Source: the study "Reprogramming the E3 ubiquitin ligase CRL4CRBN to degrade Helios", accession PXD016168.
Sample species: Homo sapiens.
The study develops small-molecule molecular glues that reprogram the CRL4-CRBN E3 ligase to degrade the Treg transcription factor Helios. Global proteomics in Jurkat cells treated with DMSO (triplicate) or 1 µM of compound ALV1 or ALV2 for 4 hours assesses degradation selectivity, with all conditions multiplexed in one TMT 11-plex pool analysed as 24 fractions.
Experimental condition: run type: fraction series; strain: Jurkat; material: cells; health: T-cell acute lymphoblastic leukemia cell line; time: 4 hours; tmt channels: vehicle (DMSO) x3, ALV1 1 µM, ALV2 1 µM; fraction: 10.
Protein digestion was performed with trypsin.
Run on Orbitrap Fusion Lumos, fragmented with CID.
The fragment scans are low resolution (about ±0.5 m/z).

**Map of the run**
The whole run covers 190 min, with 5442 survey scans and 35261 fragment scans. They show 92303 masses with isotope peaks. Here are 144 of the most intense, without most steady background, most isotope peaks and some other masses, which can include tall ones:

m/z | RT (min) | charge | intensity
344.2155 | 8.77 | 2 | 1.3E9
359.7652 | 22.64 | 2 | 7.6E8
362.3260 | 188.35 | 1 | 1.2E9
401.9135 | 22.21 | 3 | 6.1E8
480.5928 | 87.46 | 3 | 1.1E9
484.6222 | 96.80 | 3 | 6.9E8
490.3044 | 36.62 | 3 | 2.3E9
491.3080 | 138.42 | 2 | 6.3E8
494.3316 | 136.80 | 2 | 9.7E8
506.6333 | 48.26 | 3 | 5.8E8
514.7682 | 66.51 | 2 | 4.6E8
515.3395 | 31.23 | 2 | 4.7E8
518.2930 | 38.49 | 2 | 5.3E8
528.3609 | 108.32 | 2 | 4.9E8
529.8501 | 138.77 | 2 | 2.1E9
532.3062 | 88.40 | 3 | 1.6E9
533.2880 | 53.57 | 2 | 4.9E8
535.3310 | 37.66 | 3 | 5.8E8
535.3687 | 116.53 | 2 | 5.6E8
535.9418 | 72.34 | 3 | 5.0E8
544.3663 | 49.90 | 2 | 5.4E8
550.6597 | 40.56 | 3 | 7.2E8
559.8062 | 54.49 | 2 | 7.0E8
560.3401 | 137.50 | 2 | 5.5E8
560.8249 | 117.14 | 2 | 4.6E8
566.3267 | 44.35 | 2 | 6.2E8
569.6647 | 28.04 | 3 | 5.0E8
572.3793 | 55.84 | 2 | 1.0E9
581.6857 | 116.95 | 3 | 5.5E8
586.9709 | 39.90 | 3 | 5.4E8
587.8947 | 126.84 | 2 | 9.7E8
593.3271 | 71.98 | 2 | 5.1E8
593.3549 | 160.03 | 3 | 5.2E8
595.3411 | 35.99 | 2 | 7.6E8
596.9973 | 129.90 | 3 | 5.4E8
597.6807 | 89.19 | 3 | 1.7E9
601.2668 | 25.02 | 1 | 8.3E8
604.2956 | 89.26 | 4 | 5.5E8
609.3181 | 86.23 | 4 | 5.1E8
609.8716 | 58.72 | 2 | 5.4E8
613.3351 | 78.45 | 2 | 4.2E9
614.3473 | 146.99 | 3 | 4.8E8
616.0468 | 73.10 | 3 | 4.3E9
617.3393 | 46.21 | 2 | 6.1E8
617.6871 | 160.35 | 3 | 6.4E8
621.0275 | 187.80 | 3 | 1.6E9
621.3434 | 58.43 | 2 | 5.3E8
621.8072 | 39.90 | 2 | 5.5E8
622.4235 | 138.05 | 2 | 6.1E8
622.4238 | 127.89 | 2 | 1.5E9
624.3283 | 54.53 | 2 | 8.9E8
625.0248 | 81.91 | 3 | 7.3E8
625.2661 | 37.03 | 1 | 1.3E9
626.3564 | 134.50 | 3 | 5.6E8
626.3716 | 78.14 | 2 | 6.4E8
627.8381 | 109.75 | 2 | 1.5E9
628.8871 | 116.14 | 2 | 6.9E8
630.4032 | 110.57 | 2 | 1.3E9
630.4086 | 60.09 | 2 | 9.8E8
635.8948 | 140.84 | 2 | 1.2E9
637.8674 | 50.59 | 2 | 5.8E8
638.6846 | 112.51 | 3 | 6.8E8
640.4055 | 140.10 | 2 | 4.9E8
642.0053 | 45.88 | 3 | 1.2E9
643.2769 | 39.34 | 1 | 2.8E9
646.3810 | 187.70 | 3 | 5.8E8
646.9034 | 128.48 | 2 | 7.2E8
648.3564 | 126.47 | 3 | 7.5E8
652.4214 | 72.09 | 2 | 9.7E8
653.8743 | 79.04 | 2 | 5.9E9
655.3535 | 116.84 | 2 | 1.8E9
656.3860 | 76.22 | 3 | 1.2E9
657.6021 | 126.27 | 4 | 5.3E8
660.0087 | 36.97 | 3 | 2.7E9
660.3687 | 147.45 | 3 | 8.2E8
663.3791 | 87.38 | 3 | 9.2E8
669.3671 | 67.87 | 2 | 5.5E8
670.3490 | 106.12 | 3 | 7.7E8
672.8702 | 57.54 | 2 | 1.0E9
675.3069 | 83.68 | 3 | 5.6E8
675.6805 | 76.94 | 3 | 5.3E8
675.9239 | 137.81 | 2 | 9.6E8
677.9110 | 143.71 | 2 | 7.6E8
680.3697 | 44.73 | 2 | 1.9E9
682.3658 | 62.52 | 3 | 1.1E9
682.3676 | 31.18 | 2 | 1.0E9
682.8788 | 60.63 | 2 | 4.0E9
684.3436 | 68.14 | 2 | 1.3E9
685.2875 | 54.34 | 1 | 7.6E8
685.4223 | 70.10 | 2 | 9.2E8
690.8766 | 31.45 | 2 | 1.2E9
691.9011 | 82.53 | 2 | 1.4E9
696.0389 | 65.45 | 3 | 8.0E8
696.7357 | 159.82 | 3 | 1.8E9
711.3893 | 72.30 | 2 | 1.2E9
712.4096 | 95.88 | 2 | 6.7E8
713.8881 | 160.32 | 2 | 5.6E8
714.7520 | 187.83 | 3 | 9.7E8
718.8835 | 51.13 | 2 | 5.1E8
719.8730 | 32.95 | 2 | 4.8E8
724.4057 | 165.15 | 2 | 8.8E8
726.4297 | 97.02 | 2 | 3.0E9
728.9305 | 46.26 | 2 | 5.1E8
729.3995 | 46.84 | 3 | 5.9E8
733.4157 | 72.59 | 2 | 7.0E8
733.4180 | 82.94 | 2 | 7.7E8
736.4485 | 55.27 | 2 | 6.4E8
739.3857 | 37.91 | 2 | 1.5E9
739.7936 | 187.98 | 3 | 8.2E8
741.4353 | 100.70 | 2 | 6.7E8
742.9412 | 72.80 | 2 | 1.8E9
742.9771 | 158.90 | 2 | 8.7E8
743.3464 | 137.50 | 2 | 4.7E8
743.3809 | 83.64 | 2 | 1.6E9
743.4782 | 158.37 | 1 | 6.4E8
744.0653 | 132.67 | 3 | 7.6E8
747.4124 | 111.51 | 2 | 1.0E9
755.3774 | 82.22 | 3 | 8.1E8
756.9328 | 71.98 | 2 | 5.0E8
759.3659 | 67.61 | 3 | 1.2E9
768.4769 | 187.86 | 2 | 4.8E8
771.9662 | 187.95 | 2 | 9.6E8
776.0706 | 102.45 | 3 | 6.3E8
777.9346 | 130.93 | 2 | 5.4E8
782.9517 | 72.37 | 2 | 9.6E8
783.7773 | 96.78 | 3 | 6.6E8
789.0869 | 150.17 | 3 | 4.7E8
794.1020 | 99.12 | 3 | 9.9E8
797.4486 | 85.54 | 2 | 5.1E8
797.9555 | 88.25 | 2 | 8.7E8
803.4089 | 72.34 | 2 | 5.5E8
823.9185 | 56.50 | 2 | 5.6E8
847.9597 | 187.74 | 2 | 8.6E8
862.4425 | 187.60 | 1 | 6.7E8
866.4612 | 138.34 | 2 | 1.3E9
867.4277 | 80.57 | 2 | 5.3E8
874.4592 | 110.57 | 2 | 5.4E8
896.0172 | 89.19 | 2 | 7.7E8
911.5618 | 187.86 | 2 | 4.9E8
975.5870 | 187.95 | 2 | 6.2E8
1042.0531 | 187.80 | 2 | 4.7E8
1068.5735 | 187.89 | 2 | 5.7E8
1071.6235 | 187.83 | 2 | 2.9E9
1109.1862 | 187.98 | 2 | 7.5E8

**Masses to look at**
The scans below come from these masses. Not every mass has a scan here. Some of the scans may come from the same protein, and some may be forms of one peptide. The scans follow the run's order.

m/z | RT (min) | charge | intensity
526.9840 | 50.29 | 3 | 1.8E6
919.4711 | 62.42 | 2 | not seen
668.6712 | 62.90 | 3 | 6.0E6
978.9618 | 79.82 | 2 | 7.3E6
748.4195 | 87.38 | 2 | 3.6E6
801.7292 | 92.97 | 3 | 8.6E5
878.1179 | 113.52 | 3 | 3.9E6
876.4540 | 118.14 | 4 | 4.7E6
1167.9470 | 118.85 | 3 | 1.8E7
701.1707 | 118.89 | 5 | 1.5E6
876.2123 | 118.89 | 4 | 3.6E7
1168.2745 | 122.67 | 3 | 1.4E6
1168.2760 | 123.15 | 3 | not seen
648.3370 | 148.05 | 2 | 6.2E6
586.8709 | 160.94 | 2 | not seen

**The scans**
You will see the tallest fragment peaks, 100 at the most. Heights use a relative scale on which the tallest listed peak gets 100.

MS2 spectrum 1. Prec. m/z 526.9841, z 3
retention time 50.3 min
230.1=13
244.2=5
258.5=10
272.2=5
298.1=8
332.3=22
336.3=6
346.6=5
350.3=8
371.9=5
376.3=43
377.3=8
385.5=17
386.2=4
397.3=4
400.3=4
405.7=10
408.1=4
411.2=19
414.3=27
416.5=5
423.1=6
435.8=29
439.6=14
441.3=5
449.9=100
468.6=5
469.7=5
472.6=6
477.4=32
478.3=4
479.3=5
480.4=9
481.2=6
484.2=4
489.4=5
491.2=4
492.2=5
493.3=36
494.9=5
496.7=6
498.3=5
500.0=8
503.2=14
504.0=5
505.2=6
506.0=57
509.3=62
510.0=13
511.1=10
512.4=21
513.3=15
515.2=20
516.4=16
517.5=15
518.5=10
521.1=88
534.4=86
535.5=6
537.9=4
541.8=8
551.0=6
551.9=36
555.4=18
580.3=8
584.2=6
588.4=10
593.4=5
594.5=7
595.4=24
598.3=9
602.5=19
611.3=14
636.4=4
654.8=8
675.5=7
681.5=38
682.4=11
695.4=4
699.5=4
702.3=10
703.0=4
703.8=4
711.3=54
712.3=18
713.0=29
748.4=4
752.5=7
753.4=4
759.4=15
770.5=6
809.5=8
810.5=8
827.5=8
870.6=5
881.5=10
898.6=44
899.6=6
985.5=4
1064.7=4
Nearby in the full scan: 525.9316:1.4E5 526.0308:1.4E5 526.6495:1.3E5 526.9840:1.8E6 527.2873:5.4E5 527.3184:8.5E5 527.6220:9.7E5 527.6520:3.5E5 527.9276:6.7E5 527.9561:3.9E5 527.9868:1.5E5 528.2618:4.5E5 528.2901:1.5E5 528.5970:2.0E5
Peptide: (+229.16)-RELAAGAFGTK(+229.16)
Probability correct: 0.99
Ion assignments: 376.3 y1 +K(+229.16) | 477.4 y2 +T | 534.4 y3 +G | 681.5 y4 +F | 1064.7 y9 | 258.5 b2²⁺ +(+229.16)-RE | 699.5 b4 +LA | 350.3 b4²⁺ | 770.5 b5 +A | 827.5 b6 +G | 414.3 b6²⁺ | 898.6 b7 +A | 449.9 b7²⁺ | 551.9 b9²⁺ +FG | 602.5 b10²⁺ +T | 588.4 y10-H2O²⁺ | 498.3 b2-NH3 | 611.3 b3-NH3 | 810.5 b6-NH3 | 521.1 p-H2O³⁺ | 377.3 y1 M+1 | 478.3 y2 M+1 | 535.5 y3 M+1 | 682.4 y4 M+1 | 899.6 b7 M+1

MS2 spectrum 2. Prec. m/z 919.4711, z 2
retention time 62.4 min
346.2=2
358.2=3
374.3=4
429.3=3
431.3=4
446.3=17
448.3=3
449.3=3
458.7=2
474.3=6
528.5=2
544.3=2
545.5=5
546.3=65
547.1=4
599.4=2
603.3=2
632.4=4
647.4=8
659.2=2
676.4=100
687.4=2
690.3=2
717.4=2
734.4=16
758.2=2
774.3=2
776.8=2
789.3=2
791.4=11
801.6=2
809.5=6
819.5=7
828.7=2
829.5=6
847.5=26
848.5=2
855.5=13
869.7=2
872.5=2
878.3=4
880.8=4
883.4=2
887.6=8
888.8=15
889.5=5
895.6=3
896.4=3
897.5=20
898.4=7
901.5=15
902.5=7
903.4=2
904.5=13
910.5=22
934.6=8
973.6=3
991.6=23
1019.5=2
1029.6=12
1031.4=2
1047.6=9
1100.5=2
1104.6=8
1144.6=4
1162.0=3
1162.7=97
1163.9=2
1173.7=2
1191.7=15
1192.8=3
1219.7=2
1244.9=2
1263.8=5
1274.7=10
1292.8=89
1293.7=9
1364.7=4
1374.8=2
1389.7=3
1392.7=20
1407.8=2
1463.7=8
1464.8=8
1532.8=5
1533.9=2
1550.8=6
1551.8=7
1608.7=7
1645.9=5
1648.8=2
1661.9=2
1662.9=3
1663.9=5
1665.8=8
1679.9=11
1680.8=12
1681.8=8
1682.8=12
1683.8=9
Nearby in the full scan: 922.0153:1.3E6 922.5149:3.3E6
Peptide: (+229.16)-GSGDTSISIDTEASIR
Probability correct: 0.99
Ion assignments: 446.3 y4 | 676.4 y6 +TE | 791.4 y7 +D | 904.5 y8 +I | 991.6 y9 +S | 1104.6 y10 +I | 1191.7 y11 +S | 1292.8 y12 +T | 1407.8 y13 +D | 1551.8 y15 +SG | 374.3 b2 +(+229.16)-GS | 431.3 b3 +G | 546.3 b4 +D | 647.4 b5 +T | 734.4 b6 +S | 847.5 b7 +I | 934.6 b8 +S | 1047.6 b9 +I | 1162.7 b10 +D | 1263.8 b11 +T | 1392.7 b12 +E | 1463.7 b13 +A | 1550.8 b14 +S | 1663.9 b15 +I | 358.2 y3-NH3 | 429.3 y4-NH3 | 973.6 y9-H2O | 1274.7 y12-H2O | 1389.7 y13-H2O | 717.4 b6-NH3 | 829.5 b7-H2O | 1029.6 b9-H2O | 1144.6 b10-H2O | 1532.8 b14-H2O | 1645.9 b15-H2O | 346.2 a2 | 819.5 a7 | 1364.7 a12 | 910.5 p-H2O²⁺ | 848.5 b7 M+1 | 1192.8 y11 M+1 | 1293.7 y12 M+1

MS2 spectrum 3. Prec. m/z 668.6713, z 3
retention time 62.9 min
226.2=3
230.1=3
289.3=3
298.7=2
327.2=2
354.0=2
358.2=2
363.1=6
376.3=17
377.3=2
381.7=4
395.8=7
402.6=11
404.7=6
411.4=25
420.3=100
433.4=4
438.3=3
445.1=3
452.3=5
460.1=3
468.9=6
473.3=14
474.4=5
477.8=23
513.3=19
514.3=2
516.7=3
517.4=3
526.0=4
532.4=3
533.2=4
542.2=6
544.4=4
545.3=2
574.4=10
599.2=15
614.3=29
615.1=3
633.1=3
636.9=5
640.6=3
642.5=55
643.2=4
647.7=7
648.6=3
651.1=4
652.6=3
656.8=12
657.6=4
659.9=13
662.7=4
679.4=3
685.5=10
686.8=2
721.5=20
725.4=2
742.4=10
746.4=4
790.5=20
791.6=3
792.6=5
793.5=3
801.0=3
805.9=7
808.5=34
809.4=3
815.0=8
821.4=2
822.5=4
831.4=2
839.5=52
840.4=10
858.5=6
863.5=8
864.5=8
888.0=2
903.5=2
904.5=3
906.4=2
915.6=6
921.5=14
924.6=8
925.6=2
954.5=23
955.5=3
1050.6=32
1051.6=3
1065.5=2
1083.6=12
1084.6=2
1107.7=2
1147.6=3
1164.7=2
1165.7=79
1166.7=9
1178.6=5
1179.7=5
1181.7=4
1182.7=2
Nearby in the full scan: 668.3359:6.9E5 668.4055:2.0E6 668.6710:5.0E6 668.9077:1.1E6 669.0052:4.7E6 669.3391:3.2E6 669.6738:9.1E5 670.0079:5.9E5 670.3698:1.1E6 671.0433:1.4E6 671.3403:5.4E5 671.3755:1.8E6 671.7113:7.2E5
Peptide: (+229.16)-LSSGFSLEDPQTHSNR
Probability correct: 0.99
Ion assignments: 289.3 y2 +NR | 376.3 y3 +S | 513.3 y4 +H | 614.3 y5 +T | 742.4 y6 +Q | 839.5 y7 +P | 420.3 y7²⁺ | 954.5 y8 +D | 1083.6 y9 +E | 599.2 y10²⁺ +L | 642.5 y11²⁺ +S | 517.4 b3 +(+229.16)-LSS | 574.4 b4 +G | 721.5 b5 +F | 808.5 b6 +S | 921.5 b7 +L | 1050.6 b8 +E | 1165.7 b9 +D | 815.0 b13²⁺ | 858.5 b14²⁺ +S | 725.4 y6-NH3 | 790.5 b6-H2O | 1147.6 b9-H2O | 477.8 y8²⁺ or y12³⁺ | 377.3 y3 M+1 | 514.3 y4 M+1 | 791.6 b6-H2O M+1 | 809.4 b6 M+1 | 840.4 y7 M+1 | 955.5 y8 M+1 | 1051.6 b8 M+1 | 1084.6 y9 M+1 | 1166.7 b9 M+1

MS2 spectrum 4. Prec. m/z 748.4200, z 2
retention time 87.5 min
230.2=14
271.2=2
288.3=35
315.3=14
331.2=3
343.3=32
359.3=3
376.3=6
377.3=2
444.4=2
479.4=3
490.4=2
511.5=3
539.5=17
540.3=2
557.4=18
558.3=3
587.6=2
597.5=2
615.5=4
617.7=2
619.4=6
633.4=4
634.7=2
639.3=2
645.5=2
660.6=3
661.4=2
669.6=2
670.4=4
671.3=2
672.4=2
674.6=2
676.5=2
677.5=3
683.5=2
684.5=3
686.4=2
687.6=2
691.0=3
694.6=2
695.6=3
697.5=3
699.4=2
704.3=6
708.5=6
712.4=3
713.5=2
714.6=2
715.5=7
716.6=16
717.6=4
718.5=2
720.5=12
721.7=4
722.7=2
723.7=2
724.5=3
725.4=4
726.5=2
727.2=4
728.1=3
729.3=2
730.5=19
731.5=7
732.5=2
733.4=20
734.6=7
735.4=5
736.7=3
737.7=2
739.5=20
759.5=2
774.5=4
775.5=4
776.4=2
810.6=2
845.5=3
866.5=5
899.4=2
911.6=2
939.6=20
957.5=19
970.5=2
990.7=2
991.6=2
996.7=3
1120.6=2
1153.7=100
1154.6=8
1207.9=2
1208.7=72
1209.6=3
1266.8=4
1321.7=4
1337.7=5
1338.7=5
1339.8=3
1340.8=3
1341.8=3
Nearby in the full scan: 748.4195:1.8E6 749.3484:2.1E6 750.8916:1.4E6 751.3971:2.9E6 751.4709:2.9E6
Peptide: (+229.16)-LPVPSSEGPDLR
Probability correct: 0.99
Ion assignments: 288.3 y2 +LR | 557.4 y5 +GPD | 686.4 y6 +E | 957.5 y9 +PSS | 1153.7 y11 +PV | 343.3 b1 +(+229.16)-L | 539.5 b3 +PV | 810.6 b6 +PSS | 939.6 b7 +E | 996.7 b8 +G | 1208.7 b10 +PD | 1321.7 b11 +L | 315.3 a1 | 511.5 a3 | 911.6 a7 | 739.5 p-H2O²⁺ | 558.3 y5 M+1 | 1154.6 y11 M+1 | 1209.6 b10 M+1

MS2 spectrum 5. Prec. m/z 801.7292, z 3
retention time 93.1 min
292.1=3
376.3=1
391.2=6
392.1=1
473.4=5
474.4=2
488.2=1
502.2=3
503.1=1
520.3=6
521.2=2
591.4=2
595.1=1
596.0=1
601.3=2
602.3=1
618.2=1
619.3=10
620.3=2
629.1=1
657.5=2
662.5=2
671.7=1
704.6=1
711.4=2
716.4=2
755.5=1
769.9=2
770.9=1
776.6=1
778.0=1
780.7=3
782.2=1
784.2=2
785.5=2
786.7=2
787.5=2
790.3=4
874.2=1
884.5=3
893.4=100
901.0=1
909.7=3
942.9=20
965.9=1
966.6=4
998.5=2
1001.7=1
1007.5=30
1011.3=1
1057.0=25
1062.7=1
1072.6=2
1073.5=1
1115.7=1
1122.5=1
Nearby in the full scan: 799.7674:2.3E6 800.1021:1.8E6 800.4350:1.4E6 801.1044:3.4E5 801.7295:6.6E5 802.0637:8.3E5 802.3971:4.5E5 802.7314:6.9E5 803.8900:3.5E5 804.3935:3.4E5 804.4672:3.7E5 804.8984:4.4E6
Peptide: C(+57.02)MVEVPQELETSTGHSLEK(+229.16)
Probability correct: 0.99
Ion assignments: 780.7 y12²⁺ | 942.9 y15²⁺ +VPQ | 1007.5 y16²⁺ +E | 1057.0 y17²⁺ +V | 292.1 b2 +C(+57.02)M | 391.2 b3 +V | 520.3 b4 +E | 619.3 b5 +V | 502.2 b4-H2O | 591.4 a5 | 893.4 b16²⁺ or y14²⁺ | 392.1 b3 M+1 | 521.2 b4 M+1 | 620.3 b5 M+1

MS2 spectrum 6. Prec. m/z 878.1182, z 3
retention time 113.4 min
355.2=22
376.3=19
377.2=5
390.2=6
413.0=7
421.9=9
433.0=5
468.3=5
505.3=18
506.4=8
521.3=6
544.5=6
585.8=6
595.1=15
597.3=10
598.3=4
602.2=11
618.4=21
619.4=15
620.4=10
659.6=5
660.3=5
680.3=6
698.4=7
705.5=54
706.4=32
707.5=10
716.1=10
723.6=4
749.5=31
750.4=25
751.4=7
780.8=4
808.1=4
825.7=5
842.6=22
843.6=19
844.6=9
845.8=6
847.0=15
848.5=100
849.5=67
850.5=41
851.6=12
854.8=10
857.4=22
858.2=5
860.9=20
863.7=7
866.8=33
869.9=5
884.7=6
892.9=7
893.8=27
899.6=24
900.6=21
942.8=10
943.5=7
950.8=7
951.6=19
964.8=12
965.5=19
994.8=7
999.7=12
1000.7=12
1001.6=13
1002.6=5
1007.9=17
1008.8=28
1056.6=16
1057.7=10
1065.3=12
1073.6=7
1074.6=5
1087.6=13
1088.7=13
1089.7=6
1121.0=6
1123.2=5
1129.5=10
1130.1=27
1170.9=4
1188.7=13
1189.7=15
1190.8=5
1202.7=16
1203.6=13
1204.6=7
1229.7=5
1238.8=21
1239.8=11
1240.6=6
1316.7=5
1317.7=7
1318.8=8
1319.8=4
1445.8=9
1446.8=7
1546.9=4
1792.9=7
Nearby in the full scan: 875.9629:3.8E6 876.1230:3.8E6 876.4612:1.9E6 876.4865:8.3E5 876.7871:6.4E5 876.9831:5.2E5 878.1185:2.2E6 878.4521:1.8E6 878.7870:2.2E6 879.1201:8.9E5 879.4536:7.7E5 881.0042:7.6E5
Compared with scan 5, this peptide measures about 229.17 Da heavier. The peaks in common include that scan's y12²⁺ and y15²⁺. Moved by the same mass: that scan's b2 to 521.3, b4 to 749.5, b5 to 848.5.
Peptide: (+229.16)-C(+57.02)MVEVPQELETSTGHSLEK(+229.16)
Probability correct: 0.99
Ion assignments: 376.3 y1 +K(+229.16) | 505.3 y2 +E | 618.4 y3 +L | 705.5 y4 +S | 842.6 y5 +H | 421.9 y5²⁺ | 899.6 y6 +G | 1000.7 y7 +T | 1087.6 y8 +S | 544.5 y8²⁺ | 1188.7 y9 +T | 595.1 y9²⁺ | 1317.7 y10 +E | 659.6 y10²⁺ | 716.1 y11²⁺ +L | 780.8 y12²⁺ +E | 942.8 y15²⁺ +VPQ | 390.2 b1 +(+229.16)-C(+57.02) | 521.3 b2 +M | 749.5 b4 +VE | 848.5 b5 +V | 1073.6 b7 +PQ | 1202.7 b8 +E | 964.8 b15²⁺ | 808.1 b12-H2O²⁺ | 602.2 b3-H2O or b8²⁺ | 1056.6 y17²⁺ or b7-NH3 | 377.2 y1 M+1 | 506.4 y2 M+1 | 706.4 y4 M+1 | 849.5 b5 M+1 | 1074.6 b7 M+1 | 1203.6 b8 M+1

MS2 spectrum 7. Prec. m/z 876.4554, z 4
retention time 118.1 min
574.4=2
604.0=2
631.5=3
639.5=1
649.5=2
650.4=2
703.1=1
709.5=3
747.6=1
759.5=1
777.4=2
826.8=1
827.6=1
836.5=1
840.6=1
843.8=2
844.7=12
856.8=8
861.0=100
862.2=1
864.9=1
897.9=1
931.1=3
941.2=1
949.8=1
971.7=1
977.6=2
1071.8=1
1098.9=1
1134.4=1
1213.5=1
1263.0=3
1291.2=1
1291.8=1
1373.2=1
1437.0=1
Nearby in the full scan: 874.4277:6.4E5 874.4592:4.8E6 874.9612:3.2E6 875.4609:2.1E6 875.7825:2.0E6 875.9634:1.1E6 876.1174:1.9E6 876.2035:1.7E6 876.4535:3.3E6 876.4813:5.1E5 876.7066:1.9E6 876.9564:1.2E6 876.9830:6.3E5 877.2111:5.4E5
Peptide: (+229.16)-HGIILNSEIATN(+0.98)GETSDTLNNVGYQGPTK(+229.16)
Probability correct: 0.75
Ion assignments: 631.5 y4 | 1263.0 b22²⁺

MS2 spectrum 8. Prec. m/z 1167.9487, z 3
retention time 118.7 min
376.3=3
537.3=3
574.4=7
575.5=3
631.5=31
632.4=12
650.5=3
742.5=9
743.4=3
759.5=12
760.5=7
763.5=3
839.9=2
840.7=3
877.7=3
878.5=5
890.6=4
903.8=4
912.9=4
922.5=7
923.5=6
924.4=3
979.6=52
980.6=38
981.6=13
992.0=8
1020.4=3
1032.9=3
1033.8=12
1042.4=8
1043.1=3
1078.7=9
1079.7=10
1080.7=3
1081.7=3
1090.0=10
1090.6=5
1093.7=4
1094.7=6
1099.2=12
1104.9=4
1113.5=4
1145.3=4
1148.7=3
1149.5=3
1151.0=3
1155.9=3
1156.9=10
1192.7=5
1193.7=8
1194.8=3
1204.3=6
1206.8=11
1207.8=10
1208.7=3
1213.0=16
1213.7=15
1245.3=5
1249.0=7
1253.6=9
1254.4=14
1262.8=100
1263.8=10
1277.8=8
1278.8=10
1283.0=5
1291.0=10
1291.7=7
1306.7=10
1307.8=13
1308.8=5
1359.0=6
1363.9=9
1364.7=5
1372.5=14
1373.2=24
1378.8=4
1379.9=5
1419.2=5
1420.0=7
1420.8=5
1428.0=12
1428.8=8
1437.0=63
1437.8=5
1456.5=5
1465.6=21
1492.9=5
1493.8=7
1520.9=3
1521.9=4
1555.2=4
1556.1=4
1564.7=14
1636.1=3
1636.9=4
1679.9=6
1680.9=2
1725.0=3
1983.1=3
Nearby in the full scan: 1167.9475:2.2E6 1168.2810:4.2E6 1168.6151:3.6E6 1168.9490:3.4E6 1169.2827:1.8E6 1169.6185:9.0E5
Peptide: (+229.16)-HGIILNSEIATNGETSDTLNNVGYQGPTK(+229.16)
Probability correct: 0.99
Ion assignments: 376.3 y1 +K(+229.16) | 574.4 y3 +PT | 631.5 y4 +G | 759.5 y5 +Q | 922.5 y6 +Y | 979.6 y7 +G | 1078.7 y8 +V | 1192.7 y9 +N | 1306.7 y10 +N | 1520.9 y12 +TL | 1148.7 y20²⁺ | 537.3 b3 +(+229.16)-HGI | 650.5 b4 +I | 763.5 b5 +L | 877.7 b6 +N | 1093.7 b8 +SE | 1206.8 b9 +I | 1277.8 b10 +A | 1378.8 b11 +T | 1492.9 b12 +N | 839.9 b14²⁺ +GE | 890.6 b15²⁺ +T | 1042.4 b18²⁺ +SDT | 1213.0 b21²⁺ +LNN | 1291.0 b23²⁺ +VG | 1372.5 b24²⁺ +Y | 742.5 y5-NH3 | 1090.0 b19-H2O²⁺ or b19-NH3²⁺ | 575.5 y3 M+1 | 743.4 y5-NH3 M+1 | 760.5 y5 M+1 | 980.6 y7 M+1 | 1207.8 b9 M+1

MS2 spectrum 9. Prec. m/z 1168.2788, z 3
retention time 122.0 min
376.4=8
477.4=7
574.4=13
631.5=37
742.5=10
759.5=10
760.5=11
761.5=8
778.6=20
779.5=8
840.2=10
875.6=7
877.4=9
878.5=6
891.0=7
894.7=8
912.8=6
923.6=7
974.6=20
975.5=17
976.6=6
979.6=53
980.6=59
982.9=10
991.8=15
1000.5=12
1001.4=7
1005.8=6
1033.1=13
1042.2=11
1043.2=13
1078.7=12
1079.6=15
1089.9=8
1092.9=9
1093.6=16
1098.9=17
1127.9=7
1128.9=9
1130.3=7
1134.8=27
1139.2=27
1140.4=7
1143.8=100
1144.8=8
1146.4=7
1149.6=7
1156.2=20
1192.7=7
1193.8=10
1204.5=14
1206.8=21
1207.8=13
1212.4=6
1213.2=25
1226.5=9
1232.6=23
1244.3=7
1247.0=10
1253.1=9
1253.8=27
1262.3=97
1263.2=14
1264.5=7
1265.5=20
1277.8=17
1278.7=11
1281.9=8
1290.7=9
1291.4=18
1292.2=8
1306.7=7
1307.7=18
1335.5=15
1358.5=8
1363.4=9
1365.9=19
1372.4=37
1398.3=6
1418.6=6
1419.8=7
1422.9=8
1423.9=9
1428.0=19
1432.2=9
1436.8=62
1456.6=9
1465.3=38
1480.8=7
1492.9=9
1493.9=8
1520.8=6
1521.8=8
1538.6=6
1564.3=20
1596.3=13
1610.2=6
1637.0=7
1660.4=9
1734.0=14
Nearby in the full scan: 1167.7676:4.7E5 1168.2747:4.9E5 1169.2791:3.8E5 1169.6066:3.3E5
Relative to scan 8, this peptide measures about 0.99 Da heavier. Recurring here: scan 8's y3, y4, y5, y7, y8, y9, y10 and y12.
Peptide: (+229.16)-HGIILNSEIATN(+0.98)GETSDTLNNVGYQGPTK(+229.16)
Probability correct: 0.75
Next best: (+229.16)-HGIILNSEIATNGETSDTLN(+0.98)NVGYQGPTK(+229.16) (0.05)
The fragments leave the site open.
Ion assignments, assuming the first: 376.4 y1 +K(+229.16) | 477.4 y2 +T | 574.4 y3 +P | 631.5 y4 +G | 759.5 y5 +Q | 979.6 y7 +GY | 1078.7 y8 +V | 1192.7 y9 +N | 1306.7 y10 +N | 1419.8 y11 +L | 1520.8 y12 +T | 912.8 y15²⁺ +TSD | 1005.8 y17²⁺ +GE | 877.4 b6 | 1093.6 b8 +SE | 1206.8 b9 +I | 1277.8 b10 +A | 891.0 b15²⁺ | 1156.2 b20²⁺ | 1213.2 b21²⁺ +N | 1262.3 b22²⁺ +V | 1291.4 b23²⁺ +G | 1372.4 b24²⁺ +Y | 1436.8 b25²⁺ +Q | 1465.3 b26²⁺ +G | 1564.3 b28²⁺ +PT | 742.5 y5-NH3 | 1253.8 b22-H2O²⁺ | 878.5 b6 M+1 | 1207.8 b9 M+1 | 1278.7 b10 M+1

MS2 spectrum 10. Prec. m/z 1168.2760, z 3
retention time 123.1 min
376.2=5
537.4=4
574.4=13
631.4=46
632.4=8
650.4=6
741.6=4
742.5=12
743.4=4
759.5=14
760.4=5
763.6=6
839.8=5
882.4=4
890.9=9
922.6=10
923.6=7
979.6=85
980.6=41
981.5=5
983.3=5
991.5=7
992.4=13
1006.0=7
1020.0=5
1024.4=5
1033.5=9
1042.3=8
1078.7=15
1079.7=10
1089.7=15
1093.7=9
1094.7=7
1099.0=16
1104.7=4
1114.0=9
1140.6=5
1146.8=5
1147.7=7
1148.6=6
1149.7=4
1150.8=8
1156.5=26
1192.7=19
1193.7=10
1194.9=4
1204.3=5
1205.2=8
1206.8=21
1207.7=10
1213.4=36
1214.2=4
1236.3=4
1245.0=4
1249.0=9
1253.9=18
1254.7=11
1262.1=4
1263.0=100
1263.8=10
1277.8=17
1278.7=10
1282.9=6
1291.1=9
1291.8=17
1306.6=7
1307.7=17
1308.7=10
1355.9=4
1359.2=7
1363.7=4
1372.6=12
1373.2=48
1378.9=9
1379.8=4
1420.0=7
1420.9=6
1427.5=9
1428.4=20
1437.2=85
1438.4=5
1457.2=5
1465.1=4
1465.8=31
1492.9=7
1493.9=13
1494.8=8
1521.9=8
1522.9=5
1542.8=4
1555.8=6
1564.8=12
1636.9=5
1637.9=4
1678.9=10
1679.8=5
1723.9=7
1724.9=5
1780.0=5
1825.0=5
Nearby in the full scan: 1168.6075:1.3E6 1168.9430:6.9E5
Against scan 8, the neutral mass is about 0.98 Da heavier. Shared peaks include scan 8's y1, y3, y4, y5, y6, y7, y8 and y9.
Peptide: (+229.16)-HGIILNSEIATNGETSDTLN(+0.98)NVGYQGPTK(+229.16)
Probability correct: 0.80
Next best: (+229.16)-HGIILNSEIATNGETSDTLNN(+0.98)VGYQGPTK(+229.16) (0.15)
The fragments leave the site open.
Ion assignments, assuming the first: 376.2 y1 +K(+229.16) | 574.4 y3 +PT | 631.4 y4 +G | 759.5 y5 +Q | 922.6 y6 +Y | 979.6 y7 +G | 1078.7 y8 +V | 1192.7 y9 +N | 1307.7 y10 +N(+0.98) | 1636.9 y13 +DTL | 1723.9 y14 +S | 1825.0 y15 +T | 1006.0 y17²⁺ +GE | 1114.0 y19²⁺ +TN | 1427.5 y25²⁺ | 537.4 b3 +(+229.16)-HGI | 650.4 b4 +I | 763.6 b5 +L | 1093.7 b8 +NSE | 1206.8 b9 +I | 1277.8 b10 +A | 1378.9 b11 +T | 1492.9 b12 +N | 1678.9 b14 +GE | 1780.0 b15 +T | 890.9 b15²⁺ | 991.5 b17²⁺ +SD | 1042.3 b18²⁺ +T | 1099.0 b19²⁺ +L | 1156.5 b20²⁺ +N(+0.98) | 1213.4 b21²⁺ +N | 1263.0 b22²⁺ +V | 1291.1 b23²⁺ +G | 1372.6 b24²⁺ +Y | 1437.2 b25²⁺ +Q | 741.6 y5-H2O | 742.5 y5-NH3 | 1089.7 b19-H2O²⁺ | 1253.9 b22-H2O²⁺ | 1363.7 b24-H2O²⁺ | 1521.9 y12 or a13 | 743.4 y5-NH3 M+1 | 760.4 y5 M+1 | 923.6 y6 M+1 | 980.6 y7 M+1 | 1079.7 y8 M+1 | 1094.7 b8 M+1 | 1193.7 y9 M+1 | 1207.7 b9 M+1 | 1278.7 b10 M+1 | 1308.7 y10 M+1 | 1379.8 b11 M+1 | 1637.9 y13 M+1 | 1679.8 b14 M+1 | 1724.9 y14 M+1

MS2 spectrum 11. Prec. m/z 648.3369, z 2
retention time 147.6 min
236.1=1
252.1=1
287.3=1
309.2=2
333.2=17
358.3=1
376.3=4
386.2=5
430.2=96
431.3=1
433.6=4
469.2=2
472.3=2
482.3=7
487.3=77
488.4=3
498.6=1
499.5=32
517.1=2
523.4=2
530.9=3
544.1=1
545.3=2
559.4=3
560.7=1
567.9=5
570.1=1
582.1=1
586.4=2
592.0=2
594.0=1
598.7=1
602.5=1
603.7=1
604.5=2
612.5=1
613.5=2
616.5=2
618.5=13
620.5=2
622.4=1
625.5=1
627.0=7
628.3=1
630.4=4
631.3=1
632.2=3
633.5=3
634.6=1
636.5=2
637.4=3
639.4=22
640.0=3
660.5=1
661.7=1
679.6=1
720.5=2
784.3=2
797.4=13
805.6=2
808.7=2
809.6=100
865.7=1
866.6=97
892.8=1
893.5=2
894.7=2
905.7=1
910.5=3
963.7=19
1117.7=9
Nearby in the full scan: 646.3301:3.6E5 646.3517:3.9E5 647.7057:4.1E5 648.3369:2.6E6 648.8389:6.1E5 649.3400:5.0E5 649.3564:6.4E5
Peptide: (+229.16)-GVLFYGPPGC(+57.02)
Probability correct: 0.99
Ion assignments: 333.2 y3 +PGC(+57.02) | 430.2 y4 +P | 487.3 y5 +G | 797.4 y7 +FY | 910.5 y8 +L | 386.2 b2 +(+229.16)-GV | 499.5 b3 +L | 809.6 b5 +FY | 866.6 b6 +G | 963.7 b7 +P | 1117.7 b9 +PG | 632.2 y6-H2O | 618.5 a4 | 639.4 p-H2O²⁺ | 431.3 y4 M+1 | 488.4 y5 M+1

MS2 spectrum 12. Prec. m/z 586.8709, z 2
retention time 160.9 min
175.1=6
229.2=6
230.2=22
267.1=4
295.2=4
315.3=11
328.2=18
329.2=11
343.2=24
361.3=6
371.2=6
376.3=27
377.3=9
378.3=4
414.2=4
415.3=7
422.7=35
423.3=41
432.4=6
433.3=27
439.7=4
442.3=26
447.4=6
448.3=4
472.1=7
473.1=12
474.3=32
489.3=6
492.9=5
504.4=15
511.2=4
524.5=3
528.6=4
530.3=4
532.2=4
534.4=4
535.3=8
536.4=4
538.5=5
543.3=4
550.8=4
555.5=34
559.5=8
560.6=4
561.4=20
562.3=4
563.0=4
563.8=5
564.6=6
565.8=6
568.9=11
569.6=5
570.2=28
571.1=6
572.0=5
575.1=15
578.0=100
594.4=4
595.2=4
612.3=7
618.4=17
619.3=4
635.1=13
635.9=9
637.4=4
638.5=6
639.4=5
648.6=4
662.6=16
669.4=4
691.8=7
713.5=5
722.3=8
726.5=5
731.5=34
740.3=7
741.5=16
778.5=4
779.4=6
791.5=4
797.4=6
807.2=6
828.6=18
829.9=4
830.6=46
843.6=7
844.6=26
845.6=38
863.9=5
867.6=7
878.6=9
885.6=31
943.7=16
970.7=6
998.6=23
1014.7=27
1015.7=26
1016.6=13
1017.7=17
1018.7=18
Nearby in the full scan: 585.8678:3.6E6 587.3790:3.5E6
Peptide: (+229.16)-LVLWSGLR
Probability correct: 0.90
Ion assignments: 175.1 y1 +R | 432.4 y4 +SGL | 618.4 y5 +W | 731.5 y6 +L | 830.6 y7 +V | 343.2 b1 +(+229.16)-L | 442.3 b2 +V | 555.5 b3 +L | 741.5 b4 +W | 828.6 b5 +S | 885.6 b6 +G | 998.6 b7 +L | 328.2 y3-NH3 | 415.3 y4-NH3 | 867.6 b6-H2O | 315.3 a1 | 970.7 a7 | 578.0 p-H2O²⁺ | 619.3 y5 M+1

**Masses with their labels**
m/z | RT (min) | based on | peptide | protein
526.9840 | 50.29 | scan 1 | (+229.16)-RELAAGAFGTK(+229.16) | HLTF
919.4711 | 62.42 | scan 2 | (+229.16)-GSGDTSISIDTEASIR | LRRFIP1
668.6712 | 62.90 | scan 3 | (+229.16)-LSSGFSLEDPQTHSNR | HSP90AB1
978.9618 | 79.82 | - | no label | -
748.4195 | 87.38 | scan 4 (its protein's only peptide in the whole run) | (+229.16)-LPVPSSEGPDLR | LST1 (rests on one peptide)
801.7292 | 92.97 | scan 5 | C(+57.02)MVEVPQELETSTGHSLEK(+229.16) | LRRFIP1
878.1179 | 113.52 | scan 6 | (+229.16)-C(+57.02)MVEVPQELETSTGHSLEK(+229.16) | LRRFIP1
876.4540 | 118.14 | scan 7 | (+229.16)-HGIILNSEIATN(+0.98)GETSDTLNNVGYQGPTK(+229.16) (uncertain) | LRRFIP1, if the peptide is right
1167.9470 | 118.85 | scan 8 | (+229.16)-HGIILNSEIATNGETSDTLNNVGYQGPTK(+229.16) | LRRFIP1
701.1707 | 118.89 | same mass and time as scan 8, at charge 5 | (+229.16)-HGIILNSEIATNGETSDTLNNVGYQGPTK(+229.16) | LRRFIP1
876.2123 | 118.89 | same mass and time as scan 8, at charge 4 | (+229.16)-HGIILNSEIATNGETSDTLNNVGYQGPTK(+229.16) | LRRFIP1
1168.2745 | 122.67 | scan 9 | (+229.16)-HGIILNSEIATN(+0.98)GETSDTLNNVGYQGPTK(+229.16) (uncertain) | LRRFIP1, if the peptide is right
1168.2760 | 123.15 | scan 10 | (+229.16)-HGIILNSEIATNGETSDTLN(+0.98)NVGYQGPTK(+229.16) (site uncertain) | LRRFIP1
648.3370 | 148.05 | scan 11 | (+229.16)-GVLFYGPPGC(+57.02) | VCP
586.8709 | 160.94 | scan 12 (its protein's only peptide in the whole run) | (+229.16)-LVLWSGLR | SMO (rests on one peptide)

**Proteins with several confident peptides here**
- Scans 2, 5, 6, 8 and 10: 3 peptides of Leucine-rich repeat flightless-interacting protein 1 (LRRFIP1, Q32MZ4). These scans cover residues 119-134, 251-279 and 456-474 of its 808 residues. Scans 7 and 9 may belong here too.